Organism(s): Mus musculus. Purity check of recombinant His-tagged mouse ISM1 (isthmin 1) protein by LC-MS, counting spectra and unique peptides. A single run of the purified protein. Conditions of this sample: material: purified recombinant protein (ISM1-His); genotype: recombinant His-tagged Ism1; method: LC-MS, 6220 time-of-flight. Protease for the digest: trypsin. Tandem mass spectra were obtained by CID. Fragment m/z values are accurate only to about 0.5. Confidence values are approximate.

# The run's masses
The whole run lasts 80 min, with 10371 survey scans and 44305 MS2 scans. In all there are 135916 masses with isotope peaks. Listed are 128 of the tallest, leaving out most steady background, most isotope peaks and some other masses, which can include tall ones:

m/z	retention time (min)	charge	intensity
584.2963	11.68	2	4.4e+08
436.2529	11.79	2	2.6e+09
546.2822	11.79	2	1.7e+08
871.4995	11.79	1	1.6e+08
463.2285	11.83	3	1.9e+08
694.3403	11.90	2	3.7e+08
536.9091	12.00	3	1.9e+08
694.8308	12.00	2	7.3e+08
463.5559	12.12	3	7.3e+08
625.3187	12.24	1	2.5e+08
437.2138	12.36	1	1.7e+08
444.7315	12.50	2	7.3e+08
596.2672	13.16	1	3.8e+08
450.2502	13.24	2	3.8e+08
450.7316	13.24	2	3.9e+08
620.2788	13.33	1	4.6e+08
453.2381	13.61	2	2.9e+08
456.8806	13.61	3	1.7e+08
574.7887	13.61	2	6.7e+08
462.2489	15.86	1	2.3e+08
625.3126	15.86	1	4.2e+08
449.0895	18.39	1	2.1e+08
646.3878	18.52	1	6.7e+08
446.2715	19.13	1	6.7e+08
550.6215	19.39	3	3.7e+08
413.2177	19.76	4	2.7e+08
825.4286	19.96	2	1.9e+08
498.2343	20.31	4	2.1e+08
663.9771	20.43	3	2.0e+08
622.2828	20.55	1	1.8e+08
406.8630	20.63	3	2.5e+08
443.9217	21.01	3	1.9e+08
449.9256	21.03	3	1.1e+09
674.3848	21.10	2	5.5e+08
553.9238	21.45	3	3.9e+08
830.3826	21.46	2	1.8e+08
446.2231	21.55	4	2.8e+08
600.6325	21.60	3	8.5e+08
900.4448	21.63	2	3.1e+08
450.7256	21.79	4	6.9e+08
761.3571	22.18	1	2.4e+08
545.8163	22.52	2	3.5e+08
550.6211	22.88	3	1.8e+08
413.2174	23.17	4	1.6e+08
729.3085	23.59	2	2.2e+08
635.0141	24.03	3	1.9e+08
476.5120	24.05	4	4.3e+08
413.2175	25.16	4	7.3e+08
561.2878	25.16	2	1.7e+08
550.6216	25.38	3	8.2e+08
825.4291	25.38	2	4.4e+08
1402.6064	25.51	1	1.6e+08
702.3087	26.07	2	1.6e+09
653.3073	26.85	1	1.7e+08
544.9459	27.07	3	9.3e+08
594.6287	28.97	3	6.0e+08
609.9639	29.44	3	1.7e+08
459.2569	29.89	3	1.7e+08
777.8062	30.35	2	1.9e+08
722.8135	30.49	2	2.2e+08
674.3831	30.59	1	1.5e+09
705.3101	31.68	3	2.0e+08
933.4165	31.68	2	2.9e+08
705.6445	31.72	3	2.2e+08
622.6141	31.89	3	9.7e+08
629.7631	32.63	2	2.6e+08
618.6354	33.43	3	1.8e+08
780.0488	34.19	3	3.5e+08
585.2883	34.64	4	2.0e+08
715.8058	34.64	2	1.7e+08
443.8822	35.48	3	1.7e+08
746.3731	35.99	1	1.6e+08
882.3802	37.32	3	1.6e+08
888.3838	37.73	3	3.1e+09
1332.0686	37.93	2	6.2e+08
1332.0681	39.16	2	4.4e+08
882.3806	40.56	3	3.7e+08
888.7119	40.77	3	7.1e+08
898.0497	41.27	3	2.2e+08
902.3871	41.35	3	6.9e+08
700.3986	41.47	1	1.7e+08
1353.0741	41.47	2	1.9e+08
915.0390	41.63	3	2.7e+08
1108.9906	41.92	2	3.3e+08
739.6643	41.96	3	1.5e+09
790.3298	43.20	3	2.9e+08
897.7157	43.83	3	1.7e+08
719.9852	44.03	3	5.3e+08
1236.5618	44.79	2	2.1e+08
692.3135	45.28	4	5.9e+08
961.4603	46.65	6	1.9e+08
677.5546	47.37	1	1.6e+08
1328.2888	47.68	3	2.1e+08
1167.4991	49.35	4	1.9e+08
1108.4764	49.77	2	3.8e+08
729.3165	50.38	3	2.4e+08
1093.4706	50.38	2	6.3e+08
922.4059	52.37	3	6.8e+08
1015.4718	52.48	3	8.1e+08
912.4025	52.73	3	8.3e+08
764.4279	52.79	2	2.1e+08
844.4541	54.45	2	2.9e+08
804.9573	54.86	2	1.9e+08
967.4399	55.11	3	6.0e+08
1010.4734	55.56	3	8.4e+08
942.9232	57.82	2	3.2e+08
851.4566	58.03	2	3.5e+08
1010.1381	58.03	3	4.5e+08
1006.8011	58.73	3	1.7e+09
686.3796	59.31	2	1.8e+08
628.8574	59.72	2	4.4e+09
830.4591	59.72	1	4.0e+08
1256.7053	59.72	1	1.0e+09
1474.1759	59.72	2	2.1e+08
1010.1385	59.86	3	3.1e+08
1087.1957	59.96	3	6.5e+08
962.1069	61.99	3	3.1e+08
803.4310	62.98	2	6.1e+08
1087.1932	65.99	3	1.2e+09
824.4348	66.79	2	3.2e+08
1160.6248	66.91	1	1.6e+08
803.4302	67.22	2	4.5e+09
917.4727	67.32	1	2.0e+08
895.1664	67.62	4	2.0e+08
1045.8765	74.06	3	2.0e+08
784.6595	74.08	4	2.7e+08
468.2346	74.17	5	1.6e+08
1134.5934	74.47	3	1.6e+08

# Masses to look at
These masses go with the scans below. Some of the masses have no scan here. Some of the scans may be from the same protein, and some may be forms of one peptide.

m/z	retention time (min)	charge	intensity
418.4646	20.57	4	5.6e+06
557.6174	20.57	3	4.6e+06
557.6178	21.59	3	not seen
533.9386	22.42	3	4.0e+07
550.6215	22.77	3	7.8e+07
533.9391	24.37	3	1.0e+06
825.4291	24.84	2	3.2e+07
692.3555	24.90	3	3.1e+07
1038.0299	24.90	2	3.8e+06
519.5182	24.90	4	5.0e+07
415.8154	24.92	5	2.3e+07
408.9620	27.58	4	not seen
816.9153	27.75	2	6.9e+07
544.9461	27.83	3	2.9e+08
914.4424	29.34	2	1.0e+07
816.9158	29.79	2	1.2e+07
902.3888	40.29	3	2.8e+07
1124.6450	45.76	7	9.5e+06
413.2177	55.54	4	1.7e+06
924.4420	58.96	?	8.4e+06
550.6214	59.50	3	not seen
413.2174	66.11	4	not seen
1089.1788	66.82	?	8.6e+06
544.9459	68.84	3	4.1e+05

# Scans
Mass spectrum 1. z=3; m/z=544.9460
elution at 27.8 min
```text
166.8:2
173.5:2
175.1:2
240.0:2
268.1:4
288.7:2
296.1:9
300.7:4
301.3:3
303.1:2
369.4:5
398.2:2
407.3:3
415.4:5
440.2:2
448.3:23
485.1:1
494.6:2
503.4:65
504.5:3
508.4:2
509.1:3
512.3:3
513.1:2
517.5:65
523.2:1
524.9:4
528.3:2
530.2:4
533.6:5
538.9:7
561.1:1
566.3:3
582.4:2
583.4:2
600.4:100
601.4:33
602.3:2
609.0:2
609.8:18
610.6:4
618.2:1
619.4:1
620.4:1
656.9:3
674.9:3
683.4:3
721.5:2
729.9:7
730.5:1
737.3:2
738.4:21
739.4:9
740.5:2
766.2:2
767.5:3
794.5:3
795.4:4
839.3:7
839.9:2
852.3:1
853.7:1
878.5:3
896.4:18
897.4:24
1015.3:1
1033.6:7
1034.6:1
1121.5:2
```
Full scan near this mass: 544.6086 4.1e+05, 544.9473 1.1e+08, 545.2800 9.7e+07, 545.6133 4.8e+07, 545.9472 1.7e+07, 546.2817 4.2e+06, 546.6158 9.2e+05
Identified fragments: 503.4 = y4 | 600.4 = y5 | 737.3 = y6 | 794.5 = y7 | 448.3 = y8++ | 1121.5 = y10 | 683.4 = y12++ | 268.1 = b2 | 415.4 = b3 | 512.3 = b4 | 738.4 = b6 | 839.3 = b7 | 896.4 = b8 | 1033.6 = b9 | 517.5 = b9++ | 729.9 = b13++ | 583.4 = y5-NH3 | 296.1 = b5-H2O++ | 504.5 = y4 isotope | 601.4 = y5 isotope | 739.4 = b6 isotope | 1034.6 = b9 isotope
Candidate: [Gln->pyro-Glu]-QRFPPETGHPSLQR
Confidence: 99%

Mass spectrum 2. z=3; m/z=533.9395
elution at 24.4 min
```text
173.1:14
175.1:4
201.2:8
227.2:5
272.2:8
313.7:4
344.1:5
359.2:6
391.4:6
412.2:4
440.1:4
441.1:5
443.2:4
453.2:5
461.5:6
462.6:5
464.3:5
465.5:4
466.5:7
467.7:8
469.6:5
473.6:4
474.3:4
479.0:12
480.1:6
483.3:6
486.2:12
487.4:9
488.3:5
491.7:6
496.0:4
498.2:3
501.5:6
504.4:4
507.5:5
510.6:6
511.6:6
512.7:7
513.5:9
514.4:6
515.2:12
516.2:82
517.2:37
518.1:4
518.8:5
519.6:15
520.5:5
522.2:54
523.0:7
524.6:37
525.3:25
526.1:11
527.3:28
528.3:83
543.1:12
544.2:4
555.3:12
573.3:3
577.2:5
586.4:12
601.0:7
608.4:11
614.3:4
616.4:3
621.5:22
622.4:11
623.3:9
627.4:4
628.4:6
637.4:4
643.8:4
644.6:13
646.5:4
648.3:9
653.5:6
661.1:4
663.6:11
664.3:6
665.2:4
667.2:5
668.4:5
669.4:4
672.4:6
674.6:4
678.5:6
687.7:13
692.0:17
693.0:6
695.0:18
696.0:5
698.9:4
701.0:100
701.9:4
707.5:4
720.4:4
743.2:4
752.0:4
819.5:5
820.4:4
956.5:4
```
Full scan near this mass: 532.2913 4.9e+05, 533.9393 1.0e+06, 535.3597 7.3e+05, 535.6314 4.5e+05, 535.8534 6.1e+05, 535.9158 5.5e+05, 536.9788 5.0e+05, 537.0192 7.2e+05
Identified fragments: 272.2 = y2 | 516.2 = y4 | 644.6 = y5 | 687.7 = y11++ | 621.5 = b5 | 819.5 = b7 | 479.0 = b8++ | 543.1 = b9++ | 528.3 = precursor-H2O+++ | 517.2 = y4 isotope | 622.4 = b5 isotope
Candidate: PEEHQVVHQPFPR
Confidence: 99%

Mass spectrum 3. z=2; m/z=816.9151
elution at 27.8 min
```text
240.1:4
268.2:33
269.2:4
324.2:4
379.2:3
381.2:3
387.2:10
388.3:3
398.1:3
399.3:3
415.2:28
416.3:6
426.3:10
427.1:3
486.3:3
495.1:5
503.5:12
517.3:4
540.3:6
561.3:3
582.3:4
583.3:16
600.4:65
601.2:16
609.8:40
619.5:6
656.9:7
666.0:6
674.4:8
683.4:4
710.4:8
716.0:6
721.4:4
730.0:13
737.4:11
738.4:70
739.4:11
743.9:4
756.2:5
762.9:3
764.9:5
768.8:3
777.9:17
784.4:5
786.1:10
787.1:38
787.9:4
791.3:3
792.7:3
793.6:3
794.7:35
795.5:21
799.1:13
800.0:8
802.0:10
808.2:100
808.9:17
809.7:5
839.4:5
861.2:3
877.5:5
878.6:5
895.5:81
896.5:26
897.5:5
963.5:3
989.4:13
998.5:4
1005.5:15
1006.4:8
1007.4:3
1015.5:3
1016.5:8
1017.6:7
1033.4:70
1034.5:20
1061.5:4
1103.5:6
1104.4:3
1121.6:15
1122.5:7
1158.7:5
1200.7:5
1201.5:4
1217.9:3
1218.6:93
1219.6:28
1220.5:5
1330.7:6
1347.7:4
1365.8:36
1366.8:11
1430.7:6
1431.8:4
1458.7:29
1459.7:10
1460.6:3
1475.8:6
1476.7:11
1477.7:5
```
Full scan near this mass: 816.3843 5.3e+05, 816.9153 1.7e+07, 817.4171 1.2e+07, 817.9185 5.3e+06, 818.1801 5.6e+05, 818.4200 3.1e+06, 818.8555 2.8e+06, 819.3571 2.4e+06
Same neutral mass as scan 1, at another charge and at about the same time. The peaks in common include that scan's b8, b9, b13++, y5, y6, y7, y10 and y12++.
Identified fragments: 416.3 = y3 | 600.4 = y5 | 737.4 = y6 | 794.7 = y7 | 895.5 = y8 | 1121.6 = y10 | 561.3 = y10++ | 1218.6 = y11 | 1365.8 = y12 | 683.4 = y12++ | 268.2 = b2 | 415.2 = b3 | 738.4 = b6 | 839.4 = b7 | 896.5 = b8 | 1033.4 = b9 | 1330.7 = b12 | 1458.7 = b13 | 730.0 = b13++ | 399.3 = y3-NH3 | 486.3 = y4-NH3 | 582.3 = y5-H2O | 583.3 = y5-NH3 | 877.5 = y8-H2O | 1347.7 = y12-H2O | 674.4 = y12-H2O++ | 721.4 = b6-NH3 | 1015.5 = b9-H2O | 1016.5 = b9-NH3 | 240.1 = a2 | 387.2 = a3 | 710.4 = a6 | 1005.5 = a9 | 1430.7 = a13 | 609.8 = y11++ or b11++ | 808.2 = precursor-H2O++ | 739.4 = b6 isotope | 897.5 = b8 isotope | 1034.5 = b9 isotope | 1122.5 = y10 isotope | 1219.6 = y11 isotope | 1366.8 = y12 isotope | 1459.7 = b13 isotope
Candidate: [Gln->pyro-Glu]-QRFPPETGHPSLQR
Confidence: 99%

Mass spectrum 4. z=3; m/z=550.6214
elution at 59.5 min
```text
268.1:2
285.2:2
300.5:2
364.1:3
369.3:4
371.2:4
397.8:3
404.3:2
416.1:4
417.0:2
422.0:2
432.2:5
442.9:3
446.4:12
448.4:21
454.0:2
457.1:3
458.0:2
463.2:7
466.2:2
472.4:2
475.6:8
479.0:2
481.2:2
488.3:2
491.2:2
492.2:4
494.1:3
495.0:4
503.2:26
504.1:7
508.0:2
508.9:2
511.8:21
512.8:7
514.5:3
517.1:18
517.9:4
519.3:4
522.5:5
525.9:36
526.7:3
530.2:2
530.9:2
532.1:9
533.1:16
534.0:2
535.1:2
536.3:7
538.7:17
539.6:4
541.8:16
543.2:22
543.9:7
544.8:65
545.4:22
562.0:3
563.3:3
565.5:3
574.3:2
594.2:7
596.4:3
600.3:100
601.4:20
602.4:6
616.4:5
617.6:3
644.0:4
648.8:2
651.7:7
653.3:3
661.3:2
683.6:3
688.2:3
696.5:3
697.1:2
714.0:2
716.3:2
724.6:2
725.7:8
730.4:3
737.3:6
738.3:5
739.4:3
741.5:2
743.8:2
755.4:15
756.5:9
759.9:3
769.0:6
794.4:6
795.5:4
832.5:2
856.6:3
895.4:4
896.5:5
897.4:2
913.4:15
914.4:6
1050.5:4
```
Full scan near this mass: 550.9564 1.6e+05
Against scan 1, the neutral mass is about 17.03 Da heavier. Recurring here: scan 1's y4, y5 and y7. Shifted by that mass: that scan's b3 to 432.2, b6 to 755.4, b7 to 856.6, b8 to 913.4, b9 to 1050.5.
Identified fragments: 503.2 = y4 | 600.3 = y5 | 794.4 = y7 | 432.2 = b3 | 755.4 = b6 | 856.6 = b7 | 913.4 = b8 | 1050.5 = b9 | 525.9 = b9++ | 448.4 = y8++ or b8-H2O++ | 544.8 = precursor-H2O+++ | 504.1 = y4 isotope | 601.4 = y5 isotope | 756.5 = b6 isotope | 914.4 = b8 isotope
Candidate: QRFPPETGHPSLQR
Confidence: 99%

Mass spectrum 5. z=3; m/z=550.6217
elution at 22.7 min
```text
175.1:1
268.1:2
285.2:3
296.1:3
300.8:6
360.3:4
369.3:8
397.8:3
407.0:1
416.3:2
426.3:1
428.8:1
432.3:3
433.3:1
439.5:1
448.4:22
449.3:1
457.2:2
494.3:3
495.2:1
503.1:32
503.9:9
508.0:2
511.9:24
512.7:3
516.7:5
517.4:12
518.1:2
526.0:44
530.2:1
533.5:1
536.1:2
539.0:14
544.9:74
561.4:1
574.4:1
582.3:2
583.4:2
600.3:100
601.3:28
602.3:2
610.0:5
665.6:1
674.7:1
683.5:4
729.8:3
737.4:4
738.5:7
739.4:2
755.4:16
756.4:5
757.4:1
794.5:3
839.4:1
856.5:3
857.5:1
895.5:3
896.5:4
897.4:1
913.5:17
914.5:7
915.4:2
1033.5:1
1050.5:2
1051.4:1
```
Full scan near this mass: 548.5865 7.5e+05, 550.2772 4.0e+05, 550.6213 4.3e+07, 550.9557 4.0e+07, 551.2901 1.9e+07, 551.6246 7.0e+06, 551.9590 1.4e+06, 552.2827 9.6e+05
Same precursor as scan 4, but 37 min earlier. Recurring here: that scan's b6, b7, b8, b9, b9++, y4, y5 and y7.
Identified fragments: 416.3 = y3 | 503.1 = y4 | 600.3 = y5 | 300.8 = y5++ | 737.4 = y6 | 794.5 = y7 | 397.8 = y7++ | 610.0 = y11++ | 683.5 = y12++ | 432.3 = b3 | 755.4 = b6 | 856.5 = b7 | 913.5 = b8 | 1050.5 = b9 | 526.0 = b9++ | 268.1 = b2-NH3 | 896.5 = b8-NH3 | 516.7 = b9-H2O++ | 448.4 = y8++ or b8-H2O++ | 544.9 = precursor-H2O+++ | 433.3 = b3 isotope | 601.3 = y5 isotope | 756.4 = b6 isotope | 857.5 = b7 isotope | 897.4 = b8-NH3 isotope | 914.5 = b8 isotope | 1051.4 = b9 isotope
Candidate: QRFPPETGHPSLQR
Confidence: 99%

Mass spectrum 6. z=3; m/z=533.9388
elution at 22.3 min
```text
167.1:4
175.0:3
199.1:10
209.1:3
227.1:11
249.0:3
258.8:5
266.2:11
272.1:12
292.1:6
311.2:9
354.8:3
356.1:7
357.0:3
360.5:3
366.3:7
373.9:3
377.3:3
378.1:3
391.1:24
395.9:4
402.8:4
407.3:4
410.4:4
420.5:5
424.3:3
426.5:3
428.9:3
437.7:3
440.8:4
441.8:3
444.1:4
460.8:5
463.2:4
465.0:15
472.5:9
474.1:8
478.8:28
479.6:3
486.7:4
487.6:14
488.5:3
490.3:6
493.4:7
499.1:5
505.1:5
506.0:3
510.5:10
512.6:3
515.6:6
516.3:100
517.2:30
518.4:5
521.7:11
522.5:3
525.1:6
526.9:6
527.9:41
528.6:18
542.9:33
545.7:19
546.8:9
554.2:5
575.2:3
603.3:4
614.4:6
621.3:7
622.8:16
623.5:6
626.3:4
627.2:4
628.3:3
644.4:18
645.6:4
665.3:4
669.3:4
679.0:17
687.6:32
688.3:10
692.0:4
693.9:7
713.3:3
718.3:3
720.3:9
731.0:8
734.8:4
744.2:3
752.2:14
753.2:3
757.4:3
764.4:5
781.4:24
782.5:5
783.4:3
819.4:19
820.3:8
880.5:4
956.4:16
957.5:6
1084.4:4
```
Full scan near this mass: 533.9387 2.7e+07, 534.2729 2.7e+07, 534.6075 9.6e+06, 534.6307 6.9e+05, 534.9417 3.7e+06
Same precursor as scan 2, but 2 min earlier. The peaks in common include that scan's b5, b7, b8++, b9++, y2, y4, y5 and y11++.
Identified fragments: 272.1 = y2 | 516.3 = y4 | 644.4 = y5 | 781.4 = y6 | 391.1 = y6++ | 880.5 = y7 | 440.8 = y7++ | 490.3 = y8++ | 622.8 = y10++ | 687.6 = y11++ | 752.2 = y12++ | 227.1 = b2 | 356.1 = b3 | 621.3 = b5 | 311.2 = b5++ | 720.3 = b6 | 819.4 = b7 | 956.4 = b8 | 478.8 = b8++ | 1084.4 = b9 | 542.9 = b9++ | 713.3 = b12++ | 626.3 = y5-H2O | 209.1 = b2-H2O | 603.3 = b5-H2O | 199.1 = a2 | 527.9 = precursor-H2O+++ | 517.2 = y4 isotope | 782.5 = y6 isotope | 820.3 = b7 isotope | 957.5 = b8 isotope
Candidate: PEEHQVVHQPFPR
Confidence: 99%

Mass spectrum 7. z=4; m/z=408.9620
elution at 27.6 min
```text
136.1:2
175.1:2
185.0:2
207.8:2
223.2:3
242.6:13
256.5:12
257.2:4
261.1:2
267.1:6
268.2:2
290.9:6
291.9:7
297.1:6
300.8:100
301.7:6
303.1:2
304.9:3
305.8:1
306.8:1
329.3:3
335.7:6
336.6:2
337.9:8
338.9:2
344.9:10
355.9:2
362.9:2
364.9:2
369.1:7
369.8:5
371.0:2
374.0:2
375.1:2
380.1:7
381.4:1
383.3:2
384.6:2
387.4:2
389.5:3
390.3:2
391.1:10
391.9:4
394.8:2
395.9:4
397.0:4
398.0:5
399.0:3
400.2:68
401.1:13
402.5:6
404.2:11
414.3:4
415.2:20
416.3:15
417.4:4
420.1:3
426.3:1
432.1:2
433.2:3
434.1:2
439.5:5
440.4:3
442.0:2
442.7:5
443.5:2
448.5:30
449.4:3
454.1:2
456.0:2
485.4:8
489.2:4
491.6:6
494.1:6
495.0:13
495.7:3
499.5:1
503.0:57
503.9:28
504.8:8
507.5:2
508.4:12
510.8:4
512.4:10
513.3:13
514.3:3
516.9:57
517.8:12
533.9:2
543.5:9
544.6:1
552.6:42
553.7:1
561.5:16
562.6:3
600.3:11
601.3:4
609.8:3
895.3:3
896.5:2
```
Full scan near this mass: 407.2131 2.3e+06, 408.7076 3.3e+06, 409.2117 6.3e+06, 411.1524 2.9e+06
The same neutral mass as scan 1, in a different charge state and at about the same time. Shared peaks include scan 1's b3, y5 and y8++.
Identified fragments: 175.1 = y1 | 303.1 = y2 | 416.3 = y3 | 600.3 = y5 | 300.8 = y5++ | 448.5 = y8++ | 561.5 = y10++ | 415.2 = b3 | 516.9 = b9++ | 508.4 = b9-H2O++ | 417.4 = y3 isotope | 601.3 = y5 isotope
Candidate: [Gln->pyro-Glu]-QRFPPETGHPSLQR
Confidence: 99%

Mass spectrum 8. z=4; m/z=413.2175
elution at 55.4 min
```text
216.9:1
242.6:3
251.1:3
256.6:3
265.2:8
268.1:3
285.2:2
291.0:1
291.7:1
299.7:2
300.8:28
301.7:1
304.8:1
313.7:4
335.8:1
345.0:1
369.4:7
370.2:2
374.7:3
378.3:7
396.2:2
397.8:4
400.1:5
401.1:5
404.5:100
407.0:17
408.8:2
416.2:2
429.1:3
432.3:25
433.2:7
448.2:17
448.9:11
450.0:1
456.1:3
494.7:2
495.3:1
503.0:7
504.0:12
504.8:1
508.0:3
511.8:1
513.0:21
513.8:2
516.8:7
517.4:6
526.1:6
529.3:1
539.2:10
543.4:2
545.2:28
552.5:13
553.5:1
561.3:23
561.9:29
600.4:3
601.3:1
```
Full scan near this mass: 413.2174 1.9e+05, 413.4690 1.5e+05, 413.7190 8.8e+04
Same neutral mass as scan 5, at another charge, but 33 min later. Recurring here: that scan's b3, y5, y5++ and y7++.
Identified fragments: 600.4 = y5 | 300.8 = y5++ | 397.8 = y7++ | 513.0 = y9++ | 561.3 = y10++ | 407.0 = y11+++ | 432.3 = b3 | 504.0 = y9-H2O++ | 552.5 = y10-H2O++ | 404.5 = a3 | 448.2 = y8++ or b8-H2O++ | 433.2 = b3 isotope | 601.3 = y5 isotope
Candidate: QRFPPETGHPSLQR
Confidence: 99%

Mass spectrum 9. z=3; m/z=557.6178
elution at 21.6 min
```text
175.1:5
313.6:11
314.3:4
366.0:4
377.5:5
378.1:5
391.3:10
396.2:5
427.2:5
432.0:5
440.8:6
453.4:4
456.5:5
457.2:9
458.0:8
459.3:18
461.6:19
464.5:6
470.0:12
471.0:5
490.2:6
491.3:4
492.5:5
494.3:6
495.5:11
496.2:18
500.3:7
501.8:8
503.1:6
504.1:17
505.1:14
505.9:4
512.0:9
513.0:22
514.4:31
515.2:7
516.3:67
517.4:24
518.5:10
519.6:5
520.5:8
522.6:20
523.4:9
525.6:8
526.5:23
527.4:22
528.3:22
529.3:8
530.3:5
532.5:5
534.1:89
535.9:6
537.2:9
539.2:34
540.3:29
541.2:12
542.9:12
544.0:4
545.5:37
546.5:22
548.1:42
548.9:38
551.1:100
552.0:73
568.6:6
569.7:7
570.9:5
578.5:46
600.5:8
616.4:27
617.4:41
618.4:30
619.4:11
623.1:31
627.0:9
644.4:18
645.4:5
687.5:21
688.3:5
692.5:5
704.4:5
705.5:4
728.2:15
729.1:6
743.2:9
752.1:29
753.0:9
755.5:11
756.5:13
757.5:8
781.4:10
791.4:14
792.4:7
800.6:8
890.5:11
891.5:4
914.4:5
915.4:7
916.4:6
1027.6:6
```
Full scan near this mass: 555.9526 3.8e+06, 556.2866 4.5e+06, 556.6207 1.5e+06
Relative to scan 2, the neutral mass is about 71.03 Da heavier. Shared peaks include scan 2's y4, y5 and y11++. Shifted by that mass, divided by the ion's charge: that scan's b7 to 890.5 (b8 here), b8++ to 514.4 (b9++ here), b9++ to 578.5 (b10++ here).
Identified fragments: 175.1 = y1 | 516.3 = y4 | 644.4 = y5 | 781.4 = y6 | 391.3 = y6++ | 440.8 = y7++ | 623.1 = y10++ | 687.5 = y11++ | 752.1 = y12++ | 501.8 = y12+++ | 800.6 = y13++ | 534.1 = y13+++ | 427.2 = b4 | 791.4 = b7 | 396.2 = b7++ | 890.5 = b8 | 1027.6 = b9 | 514.4 = b9++ | 578.5 = b10++ | 627.0 = b11++ | 517.4 = y4 isotope | 645.4 = y5 isotope | 792.4 = b7 isotope | 891.5 = b8 isotope
Candidate: APEEHQVVHQPFPR
Confidence: 99%

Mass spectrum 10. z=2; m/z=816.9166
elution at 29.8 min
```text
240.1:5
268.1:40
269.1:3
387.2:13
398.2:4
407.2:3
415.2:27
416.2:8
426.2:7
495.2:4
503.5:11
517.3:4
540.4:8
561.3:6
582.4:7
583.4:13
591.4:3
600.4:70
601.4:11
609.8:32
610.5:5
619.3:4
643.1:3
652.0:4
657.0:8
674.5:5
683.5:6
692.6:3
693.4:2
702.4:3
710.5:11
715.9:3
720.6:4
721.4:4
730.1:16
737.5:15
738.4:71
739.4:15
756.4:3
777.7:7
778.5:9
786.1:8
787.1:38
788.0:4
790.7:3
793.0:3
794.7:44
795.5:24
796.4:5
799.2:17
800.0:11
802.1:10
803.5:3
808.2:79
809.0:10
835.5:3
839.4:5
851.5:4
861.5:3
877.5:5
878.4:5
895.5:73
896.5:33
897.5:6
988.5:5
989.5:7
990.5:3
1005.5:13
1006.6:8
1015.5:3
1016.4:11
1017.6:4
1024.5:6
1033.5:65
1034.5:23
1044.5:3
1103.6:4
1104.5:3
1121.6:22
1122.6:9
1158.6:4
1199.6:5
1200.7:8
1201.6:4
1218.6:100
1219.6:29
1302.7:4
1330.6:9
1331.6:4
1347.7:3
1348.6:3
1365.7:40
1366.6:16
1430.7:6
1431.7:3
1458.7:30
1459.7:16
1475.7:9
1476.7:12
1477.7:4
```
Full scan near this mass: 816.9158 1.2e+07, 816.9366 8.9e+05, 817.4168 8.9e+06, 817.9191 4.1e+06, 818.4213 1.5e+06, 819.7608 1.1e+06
The same neutral mass as scan 7, in a different charge state, but 2 min later. The peaks in common include scan 7's b3, y5 and y10++.
Identified fragments: 600.4 = y5 | 737.5 = y6 | 794.7 = y7 | 895.5 = y8 | 1024.5 = y9 | 1121.6 = y10 | 561.3 = y10++ | 1218.6 = y11 | 609.8 = y11++ | 1365.7 = y12 | 683.5 = y12++ | 268.1 = b2 | 415.2 = b3 | 738.4 = b6 | 839.4 = b7 | 1033.5 = b9 | 1330.6 = b12 | 1458.7 = b13 | 730.1 = b13++ | 582.4 = y5-H2O | 583.4 = y5-NH3 | 877.5 = y8-H2O | 1103.6 = y10-H2O | 1347.7 = y12-H2O | 495.2 = b4-NH3 | 591.4 = b5-H2O | 1015.5 = b9-H2O | 1016.4 = b9-NH3 | 1199.6 = b11-H2O | 240.1 = a2 | 387.2 = a3 | 710.5 = a6 | 1005.5 = a9 | 1302.7 = a12 | 1430.7 = a13 | 1200.7 = y11-H2O or b11-NH3 | 808.2 = precursor-H2O++ | 601.4 = y5 isotope | 739.4 = b6 isotope | 795.5 = y7 isotope | 1017.6 = b9-NH3 isotope | 1034.5 = b9 isotope | 1122.6 = y10 isotope | 1219.6 = y11 isotope | 1331.6 = b12 isotope | 1366.6 = y12 isotope | 1459.7 = b13 isotope
Candidate: [Gln->pyro-Glu]-QRFPPETGHPSLQR
Confidence: 99%

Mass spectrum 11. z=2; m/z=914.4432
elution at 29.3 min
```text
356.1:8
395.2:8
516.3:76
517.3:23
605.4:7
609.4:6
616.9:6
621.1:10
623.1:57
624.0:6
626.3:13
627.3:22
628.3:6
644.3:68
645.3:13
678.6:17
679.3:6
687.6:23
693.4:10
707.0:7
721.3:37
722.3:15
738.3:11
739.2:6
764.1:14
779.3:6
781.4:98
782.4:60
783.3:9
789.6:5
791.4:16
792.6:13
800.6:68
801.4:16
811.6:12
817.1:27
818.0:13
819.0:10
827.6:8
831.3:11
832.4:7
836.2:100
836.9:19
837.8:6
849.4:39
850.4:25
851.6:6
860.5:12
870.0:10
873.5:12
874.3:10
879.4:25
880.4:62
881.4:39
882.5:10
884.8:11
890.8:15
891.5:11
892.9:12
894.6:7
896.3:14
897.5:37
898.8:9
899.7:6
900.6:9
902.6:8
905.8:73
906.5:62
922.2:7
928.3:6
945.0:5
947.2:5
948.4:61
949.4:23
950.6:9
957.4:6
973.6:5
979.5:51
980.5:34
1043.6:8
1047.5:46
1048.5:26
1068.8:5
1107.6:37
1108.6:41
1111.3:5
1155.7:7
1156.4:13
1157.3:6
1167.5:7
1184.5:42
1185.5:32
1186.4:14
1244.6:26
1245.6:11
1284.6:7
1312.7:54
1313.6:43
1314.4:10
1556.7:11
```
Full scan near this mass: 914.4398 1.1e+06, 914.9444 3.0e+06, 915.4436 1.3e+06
Compared with scan 9, this peptide measures about 157.04 Da heavier. Shared peaks include scan 9's y4, y5, y6, y10++, y11++ and y13++. Shifted by that mass: scan 9's b7 to 948.4 (b8 here), b8 to 1047.5 (b9 here), b9 to 1184.5 (b10 here).
Identified fragments: 516.3 = y4 | 644.3 = y5 | 781.4 = y6 | 880.4 = y7 | 979.5 = y8 | 1107.6 = y9 | 1244.6 = y10 | 623.1 = y10++ | 687.6 = y11++ | 800.6 = y13++ | 836.2 = y14++ | 721.3 = b6 | 849.4 = b7 | 948.4 = b8 | 1047.5 = b9 | 1184.5 = b10 | 1312.7 = b11 | 1556.7 = b13 | 626.3 = y5-H2O | 627.3 = y5-NH3 | 831.3 = b7-H2O | 1167.5 = b10-NH3 | 693.4 = a6 | 1284.6 = a11 | 905.8 = precursor-H2O++ | 517.3 = y4 isotope | 628.3 = y5-NH3 isotope | 645.3 = y5 isotope | 722.3 = b6 isotope | 782.4 = y6 isotope | 850.4 = b7 isotope | 881.4 = y7 isotope | 949.4 = b8 isotope | 980.5 = y8 isotope | 1048.5 = b9 isotope | 1185.5 = b10 isotope | 1245.6 = y10 isotope | 1313.6 = b11 isotope
Candidate: [Formyl]-EAPEEHQVVHQPFPR
Confidence: 85%

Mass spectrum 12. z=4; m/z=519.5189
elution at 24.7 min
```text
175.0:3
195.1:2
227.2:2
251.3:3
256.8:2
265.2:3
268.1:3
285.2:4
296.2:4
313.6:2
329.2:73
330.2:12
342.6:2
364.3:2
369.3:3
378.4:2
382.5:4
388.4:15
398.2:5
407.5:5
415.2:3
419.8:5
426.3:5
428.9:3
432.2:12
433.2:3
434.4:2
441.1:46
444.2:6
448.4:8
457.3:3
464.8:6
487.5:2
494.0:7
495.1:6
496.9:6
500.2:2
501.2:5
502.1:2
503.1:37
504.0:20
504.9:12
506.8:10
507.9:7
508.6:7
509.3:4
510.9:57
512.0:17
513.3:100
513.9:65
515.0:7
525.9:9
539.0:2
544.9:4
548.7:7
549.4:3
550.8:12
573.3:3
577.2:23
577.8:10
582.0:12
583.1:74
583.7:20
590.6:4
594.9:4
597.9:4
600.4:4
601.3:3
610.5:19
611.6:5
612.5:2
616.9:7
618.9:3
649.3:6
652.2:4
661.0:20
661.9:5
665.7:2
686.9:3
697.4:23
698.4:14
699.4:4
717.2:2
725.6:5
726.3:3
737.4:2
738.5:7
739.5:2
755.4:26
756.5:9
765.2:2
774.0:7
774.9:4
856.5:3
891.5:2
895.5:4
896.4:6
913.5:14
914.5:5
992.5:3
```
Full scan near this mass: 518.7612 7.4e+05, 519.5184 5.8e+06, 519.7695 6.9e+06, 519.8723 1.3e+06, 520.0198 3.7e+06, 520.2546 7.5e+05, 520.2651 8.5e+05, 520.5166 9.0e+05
Against scan 5, this peptide measures about 425.20 Da heavier. Recurring here: that scan's b3, b6, b7, b8 and b9++. Moved by the same mass, divided by the ion's charge: that scan's y5++ to 513.3 (y9++ here), y7++ to 610.5 (y11++ here).
Identified fragments: 175.0 = y1 | 329.2 = y3 | 444.2 = y4 | 600.4 = y5 | 513.3 = y9++ | 582.0 = y10++ | 388.4 = y10+++ | 610.5 = y11++ | 661.0 = y12++ | 441.1 = y12+++ | 285.2 = b2 | 432.2 = b3 | 755.4 = b6 | 856.5 = b7 | 913.5 = b8 | 525.9 = b9++ | 583.1 = b15+++ | 433.2 = b3 isotope | 756.5 = b6 isotope | 914.5 = b8 isotope
Candidate: QRFPPETGHPSLQRDGPR
Confidence: 99%

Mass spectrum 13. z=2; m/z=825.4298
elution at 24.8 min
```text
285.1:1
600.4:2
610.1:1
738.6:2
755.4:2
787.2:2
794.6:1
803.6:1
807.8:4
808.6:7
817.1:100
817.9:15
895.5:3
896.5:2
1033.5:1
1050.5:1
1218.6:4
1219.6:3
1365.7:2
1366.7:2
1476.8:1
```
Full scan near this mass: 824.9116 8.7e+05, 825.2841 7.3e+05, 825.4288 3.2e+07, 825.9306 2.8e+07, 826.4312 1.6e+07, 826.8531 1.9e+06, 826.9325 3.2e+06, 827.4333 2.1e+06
The same neutral mass as scan 5, at another charge, but 2 min later. Recurring here: that scan's b6, b9 and y5.
Identified fragments: 600.4 = y5 | 1218.6 = y11 | 1365.7 = y12 | 755.4 = b6 | 1050.5 = b9 | 1033.5 = b9-NH3 | 1219.6 = y11 isotope | 1366.7 = y12 isotope
Candidate: QRFPPETGHPSLQR
Confidence: 90%

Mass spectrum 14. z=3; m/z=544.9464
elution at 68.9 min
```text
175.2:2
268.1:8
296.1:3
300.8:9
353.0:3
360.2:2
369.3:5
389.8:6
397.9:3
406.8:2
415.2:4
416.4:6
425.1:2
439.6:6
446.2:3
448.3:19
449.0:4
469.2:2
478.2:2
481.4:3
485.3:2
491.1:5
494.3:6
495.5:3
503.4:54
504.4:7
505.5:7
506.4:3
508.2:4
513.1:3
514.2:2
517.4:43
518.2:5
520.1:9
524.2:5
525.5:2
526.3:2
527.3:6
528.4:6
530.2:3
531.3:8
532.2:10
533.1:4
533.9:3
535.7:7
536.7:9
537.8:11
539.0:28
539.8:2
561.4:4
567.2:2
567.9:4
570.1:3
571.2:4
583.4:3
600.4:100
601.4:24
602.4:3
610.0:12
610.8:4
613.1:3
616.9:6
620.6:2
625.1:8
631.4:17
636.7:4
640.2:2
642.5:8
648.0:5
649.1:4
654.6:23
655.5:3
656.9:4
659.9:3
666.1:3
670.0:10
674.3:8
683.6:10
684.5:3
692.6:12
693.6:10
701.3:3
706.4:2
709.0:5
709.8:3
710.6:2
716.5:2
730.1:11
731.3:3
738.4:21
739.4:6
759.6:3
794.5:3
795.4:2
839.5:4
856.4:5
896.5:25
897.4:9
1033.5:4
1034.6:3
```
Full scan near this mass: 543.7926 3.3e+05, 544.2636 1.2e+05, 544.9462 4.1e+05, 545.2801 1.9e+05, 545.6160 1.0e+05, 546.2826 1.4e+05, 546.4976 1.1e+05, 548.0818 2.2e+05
The same precursor as scan 1, but 41 min later. Recurring here: that scan's b9, b9++, b13++, y4, y5, y7, y8++ and y12++.
Identified fragments: 175.2 = y1 | 503.4 = y4 | 600.4 = y5 | 300.8 = y5++ | 794.5 = y7 | 448.3 = y8++ | 610.0 = y11++ | 683.6 = y12++ | 268.1 = b2 | 415.2 = b3 | 738.4 = b6 | 839.5 = b7 | 896.5 = b8 | 1033.5 = b9 | 517.4 = b9++ | 730.1 = b13++ | 494.3 = b4-H2O | 539.0 = precursor-H2O+++ | 504.4 = y4 isotope | 601.4 = y5 isotope | 739.4 = b6 isotope | 897.4 = b8 isotope | 1034.6 = b9 isotope
Candidate: [Gln->pyro-Glu]-QRFPPETGHPSLQR
Confidence: 99%

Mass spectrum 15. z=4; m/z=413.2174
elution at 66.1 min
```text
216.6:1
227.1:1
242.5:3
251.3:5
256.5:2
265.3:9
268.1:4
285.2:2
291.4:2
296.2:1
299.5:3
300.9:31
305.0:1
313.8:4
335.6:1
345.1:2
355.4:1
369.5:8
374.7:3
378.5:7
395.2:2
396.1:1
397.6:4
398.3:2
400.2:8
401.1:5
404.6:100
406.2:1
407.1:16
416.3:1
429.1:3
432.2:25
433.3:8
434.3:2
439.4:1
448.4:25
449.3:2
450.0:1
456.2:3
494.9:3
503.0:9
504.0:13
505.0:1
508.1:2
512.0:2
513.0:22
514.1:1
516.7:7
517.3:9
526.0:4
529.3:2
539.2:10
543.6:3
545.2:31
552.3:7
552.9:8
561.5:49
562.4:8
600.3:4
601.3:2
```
Same precursor as scan 8, but 11 min later. Recurring here: that scan's b3, y5, y5++, y9++, y10++ and y11+++.
Identified fragments: 600.3 = y5 | 300.9 = y5++ | 513.0 = y9++ | 561.5 = y10++ | 407.1 = y11+++ | 432.2 = b3 | 265.3 = b4++ | 504.0 = y9-H2O++ | 369.5 = y6++ or b6-H2O++ | 448.4 = y8++ or b8-H2O++ | 433.3 = b3 isotope | 601.3 = y5 isotope
Candidate: QRFPPETGHPSLQR
Confidence: 99%

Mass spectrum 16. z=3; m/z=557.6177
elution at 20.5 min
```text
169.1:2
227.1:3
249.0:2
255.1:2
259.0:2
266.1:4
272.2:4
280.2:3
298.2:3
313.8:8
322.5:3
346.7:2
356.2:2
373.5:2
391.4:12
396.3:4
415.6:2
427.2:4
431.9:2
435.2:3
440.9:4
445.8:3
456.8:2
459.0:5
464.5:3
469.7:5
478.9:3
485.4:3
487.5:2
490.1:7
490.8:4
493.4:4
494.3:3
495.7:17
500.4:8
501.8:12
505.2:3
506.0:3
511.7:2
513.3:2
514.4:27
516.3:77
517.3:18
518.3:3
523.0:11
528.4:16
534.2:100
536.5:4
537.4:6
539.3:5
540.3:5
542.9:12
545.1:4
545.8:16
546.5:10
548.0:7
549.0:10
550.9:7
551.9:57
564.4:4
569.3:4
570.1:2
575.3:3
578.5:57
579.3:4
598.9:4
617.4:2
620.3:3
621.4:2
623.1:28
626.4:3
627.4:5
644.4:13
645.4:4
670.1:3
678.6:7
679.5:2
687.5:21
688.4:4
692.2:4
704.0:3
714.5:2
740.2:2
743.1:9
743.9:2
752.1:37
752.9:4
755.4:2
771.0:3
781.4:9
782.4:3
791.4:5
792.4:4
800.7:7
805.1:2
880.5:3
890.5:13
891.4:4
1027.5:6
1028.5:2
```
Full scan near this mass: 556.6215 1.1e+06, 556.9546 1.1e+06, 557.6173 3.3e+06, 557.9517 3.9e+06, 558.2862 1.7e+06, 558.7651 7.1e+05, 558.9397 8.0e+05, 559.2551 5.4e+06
Same precursor as scan 9. Recurring here: that scan's y5, y6, y6++, y10++, y11++, y12++, y12+++ and y13+++.
Identified fragments: 272.2 = y2 | 516.3 = y4 | 644.4 = y5 | 781.4 = y6 | 391.4 = y6++ | 880.5 = y7 | 623.1 = y10++ | 687.5 = y11++ | 752.1 = y12++ | 501.8 = y12+++ | 534.2 = y13+++ | 169.1 = b2 | 298.2 = b3 | 427.2 = b4 | 564.4 = b5 | 692.2 = b6 | 890.5 = b8 | 1027.5 = b9 | 514.4 = b9++ | 578.5 = b10++ | 743.1 = y12-H2O++ | 551.9 = precursor-H2O+++ | 517.3 = y4 isotope | 645.4 = y5 isotope | 782.4 = y6 isotope | 891.4 = b8 isotope | 1028.5 = b9 isotope
Candidate: APEEHQVVHQPFPR
Confidence: 99%

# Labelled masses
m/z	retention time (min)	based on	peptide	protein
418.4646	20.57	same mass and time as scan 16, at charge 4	APEEHQVVHQPFPR	Ism1
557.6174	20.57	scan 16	APEEHQVVHQPFPR	Ism1
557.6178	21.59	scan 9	APEEHQVVHQPFPR	Ism1
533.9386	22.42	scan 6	PEEHQVVHQPFPR	Ism1
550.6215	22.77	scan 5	QRFPPETGHPSLQR	Ism1
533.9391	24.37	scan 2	PEEHQVVHQPFPR	Ism1
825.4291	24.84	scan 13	QRFPPETGHPSLQR	Ism1
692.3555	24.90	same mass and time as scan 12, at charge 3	QRFPPETGHPSLQRDGPR	Ism1
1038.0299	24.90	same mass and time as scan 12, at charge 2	QRFPPETGHPSLQRDGPR	Ism1
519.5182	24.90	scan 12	QRFPPETGHPSLQRDGPR	Ism1
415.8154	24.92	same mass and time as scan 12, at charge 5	QRFPPETGHPSLQRDGPR	Ism1
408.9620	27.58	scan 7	[Gln->pyro-Glu]-QRFPPETGHPSLQR	Ism1
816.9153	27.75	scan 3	[Gln->pyro-Glu]-QRFPPETGHPSLQR	Ism1
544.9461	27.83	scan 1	[Gln->pyro-Glu]-QRFPPETGHPSLQR	Ism1
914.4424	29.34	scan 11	[Formyl]-EAPEEHQVVHQPFPR	Ism1
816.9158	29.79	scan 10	[Gln->pyro-Glu]-QRFPPETGHPSLQR	Ism1
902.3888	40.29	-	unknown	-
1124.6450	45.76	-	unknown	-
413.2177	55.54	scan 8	QRFPPETGHPSLQR	Ism1
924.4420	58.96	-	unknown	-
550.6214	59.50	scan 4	QRFPPETGHPSLQR	Ism1
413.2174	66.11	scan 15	QRFPPETGHPSLQR	Ism1
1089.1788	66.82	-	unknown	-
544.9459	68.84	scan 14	[Gln->pyro-Glu]-QRFPPETGHPSLQR	Ism1

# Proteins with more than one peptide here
- Scans 1, 2, 3, 4, 5, 6, 7, 8, 9, 10, 11, 12, 13, 14, 15 and 16: 5 peptides of Isthmin-1 (Ism1, A2ATD1). These scans cover residues 59-91 of its 454 residues.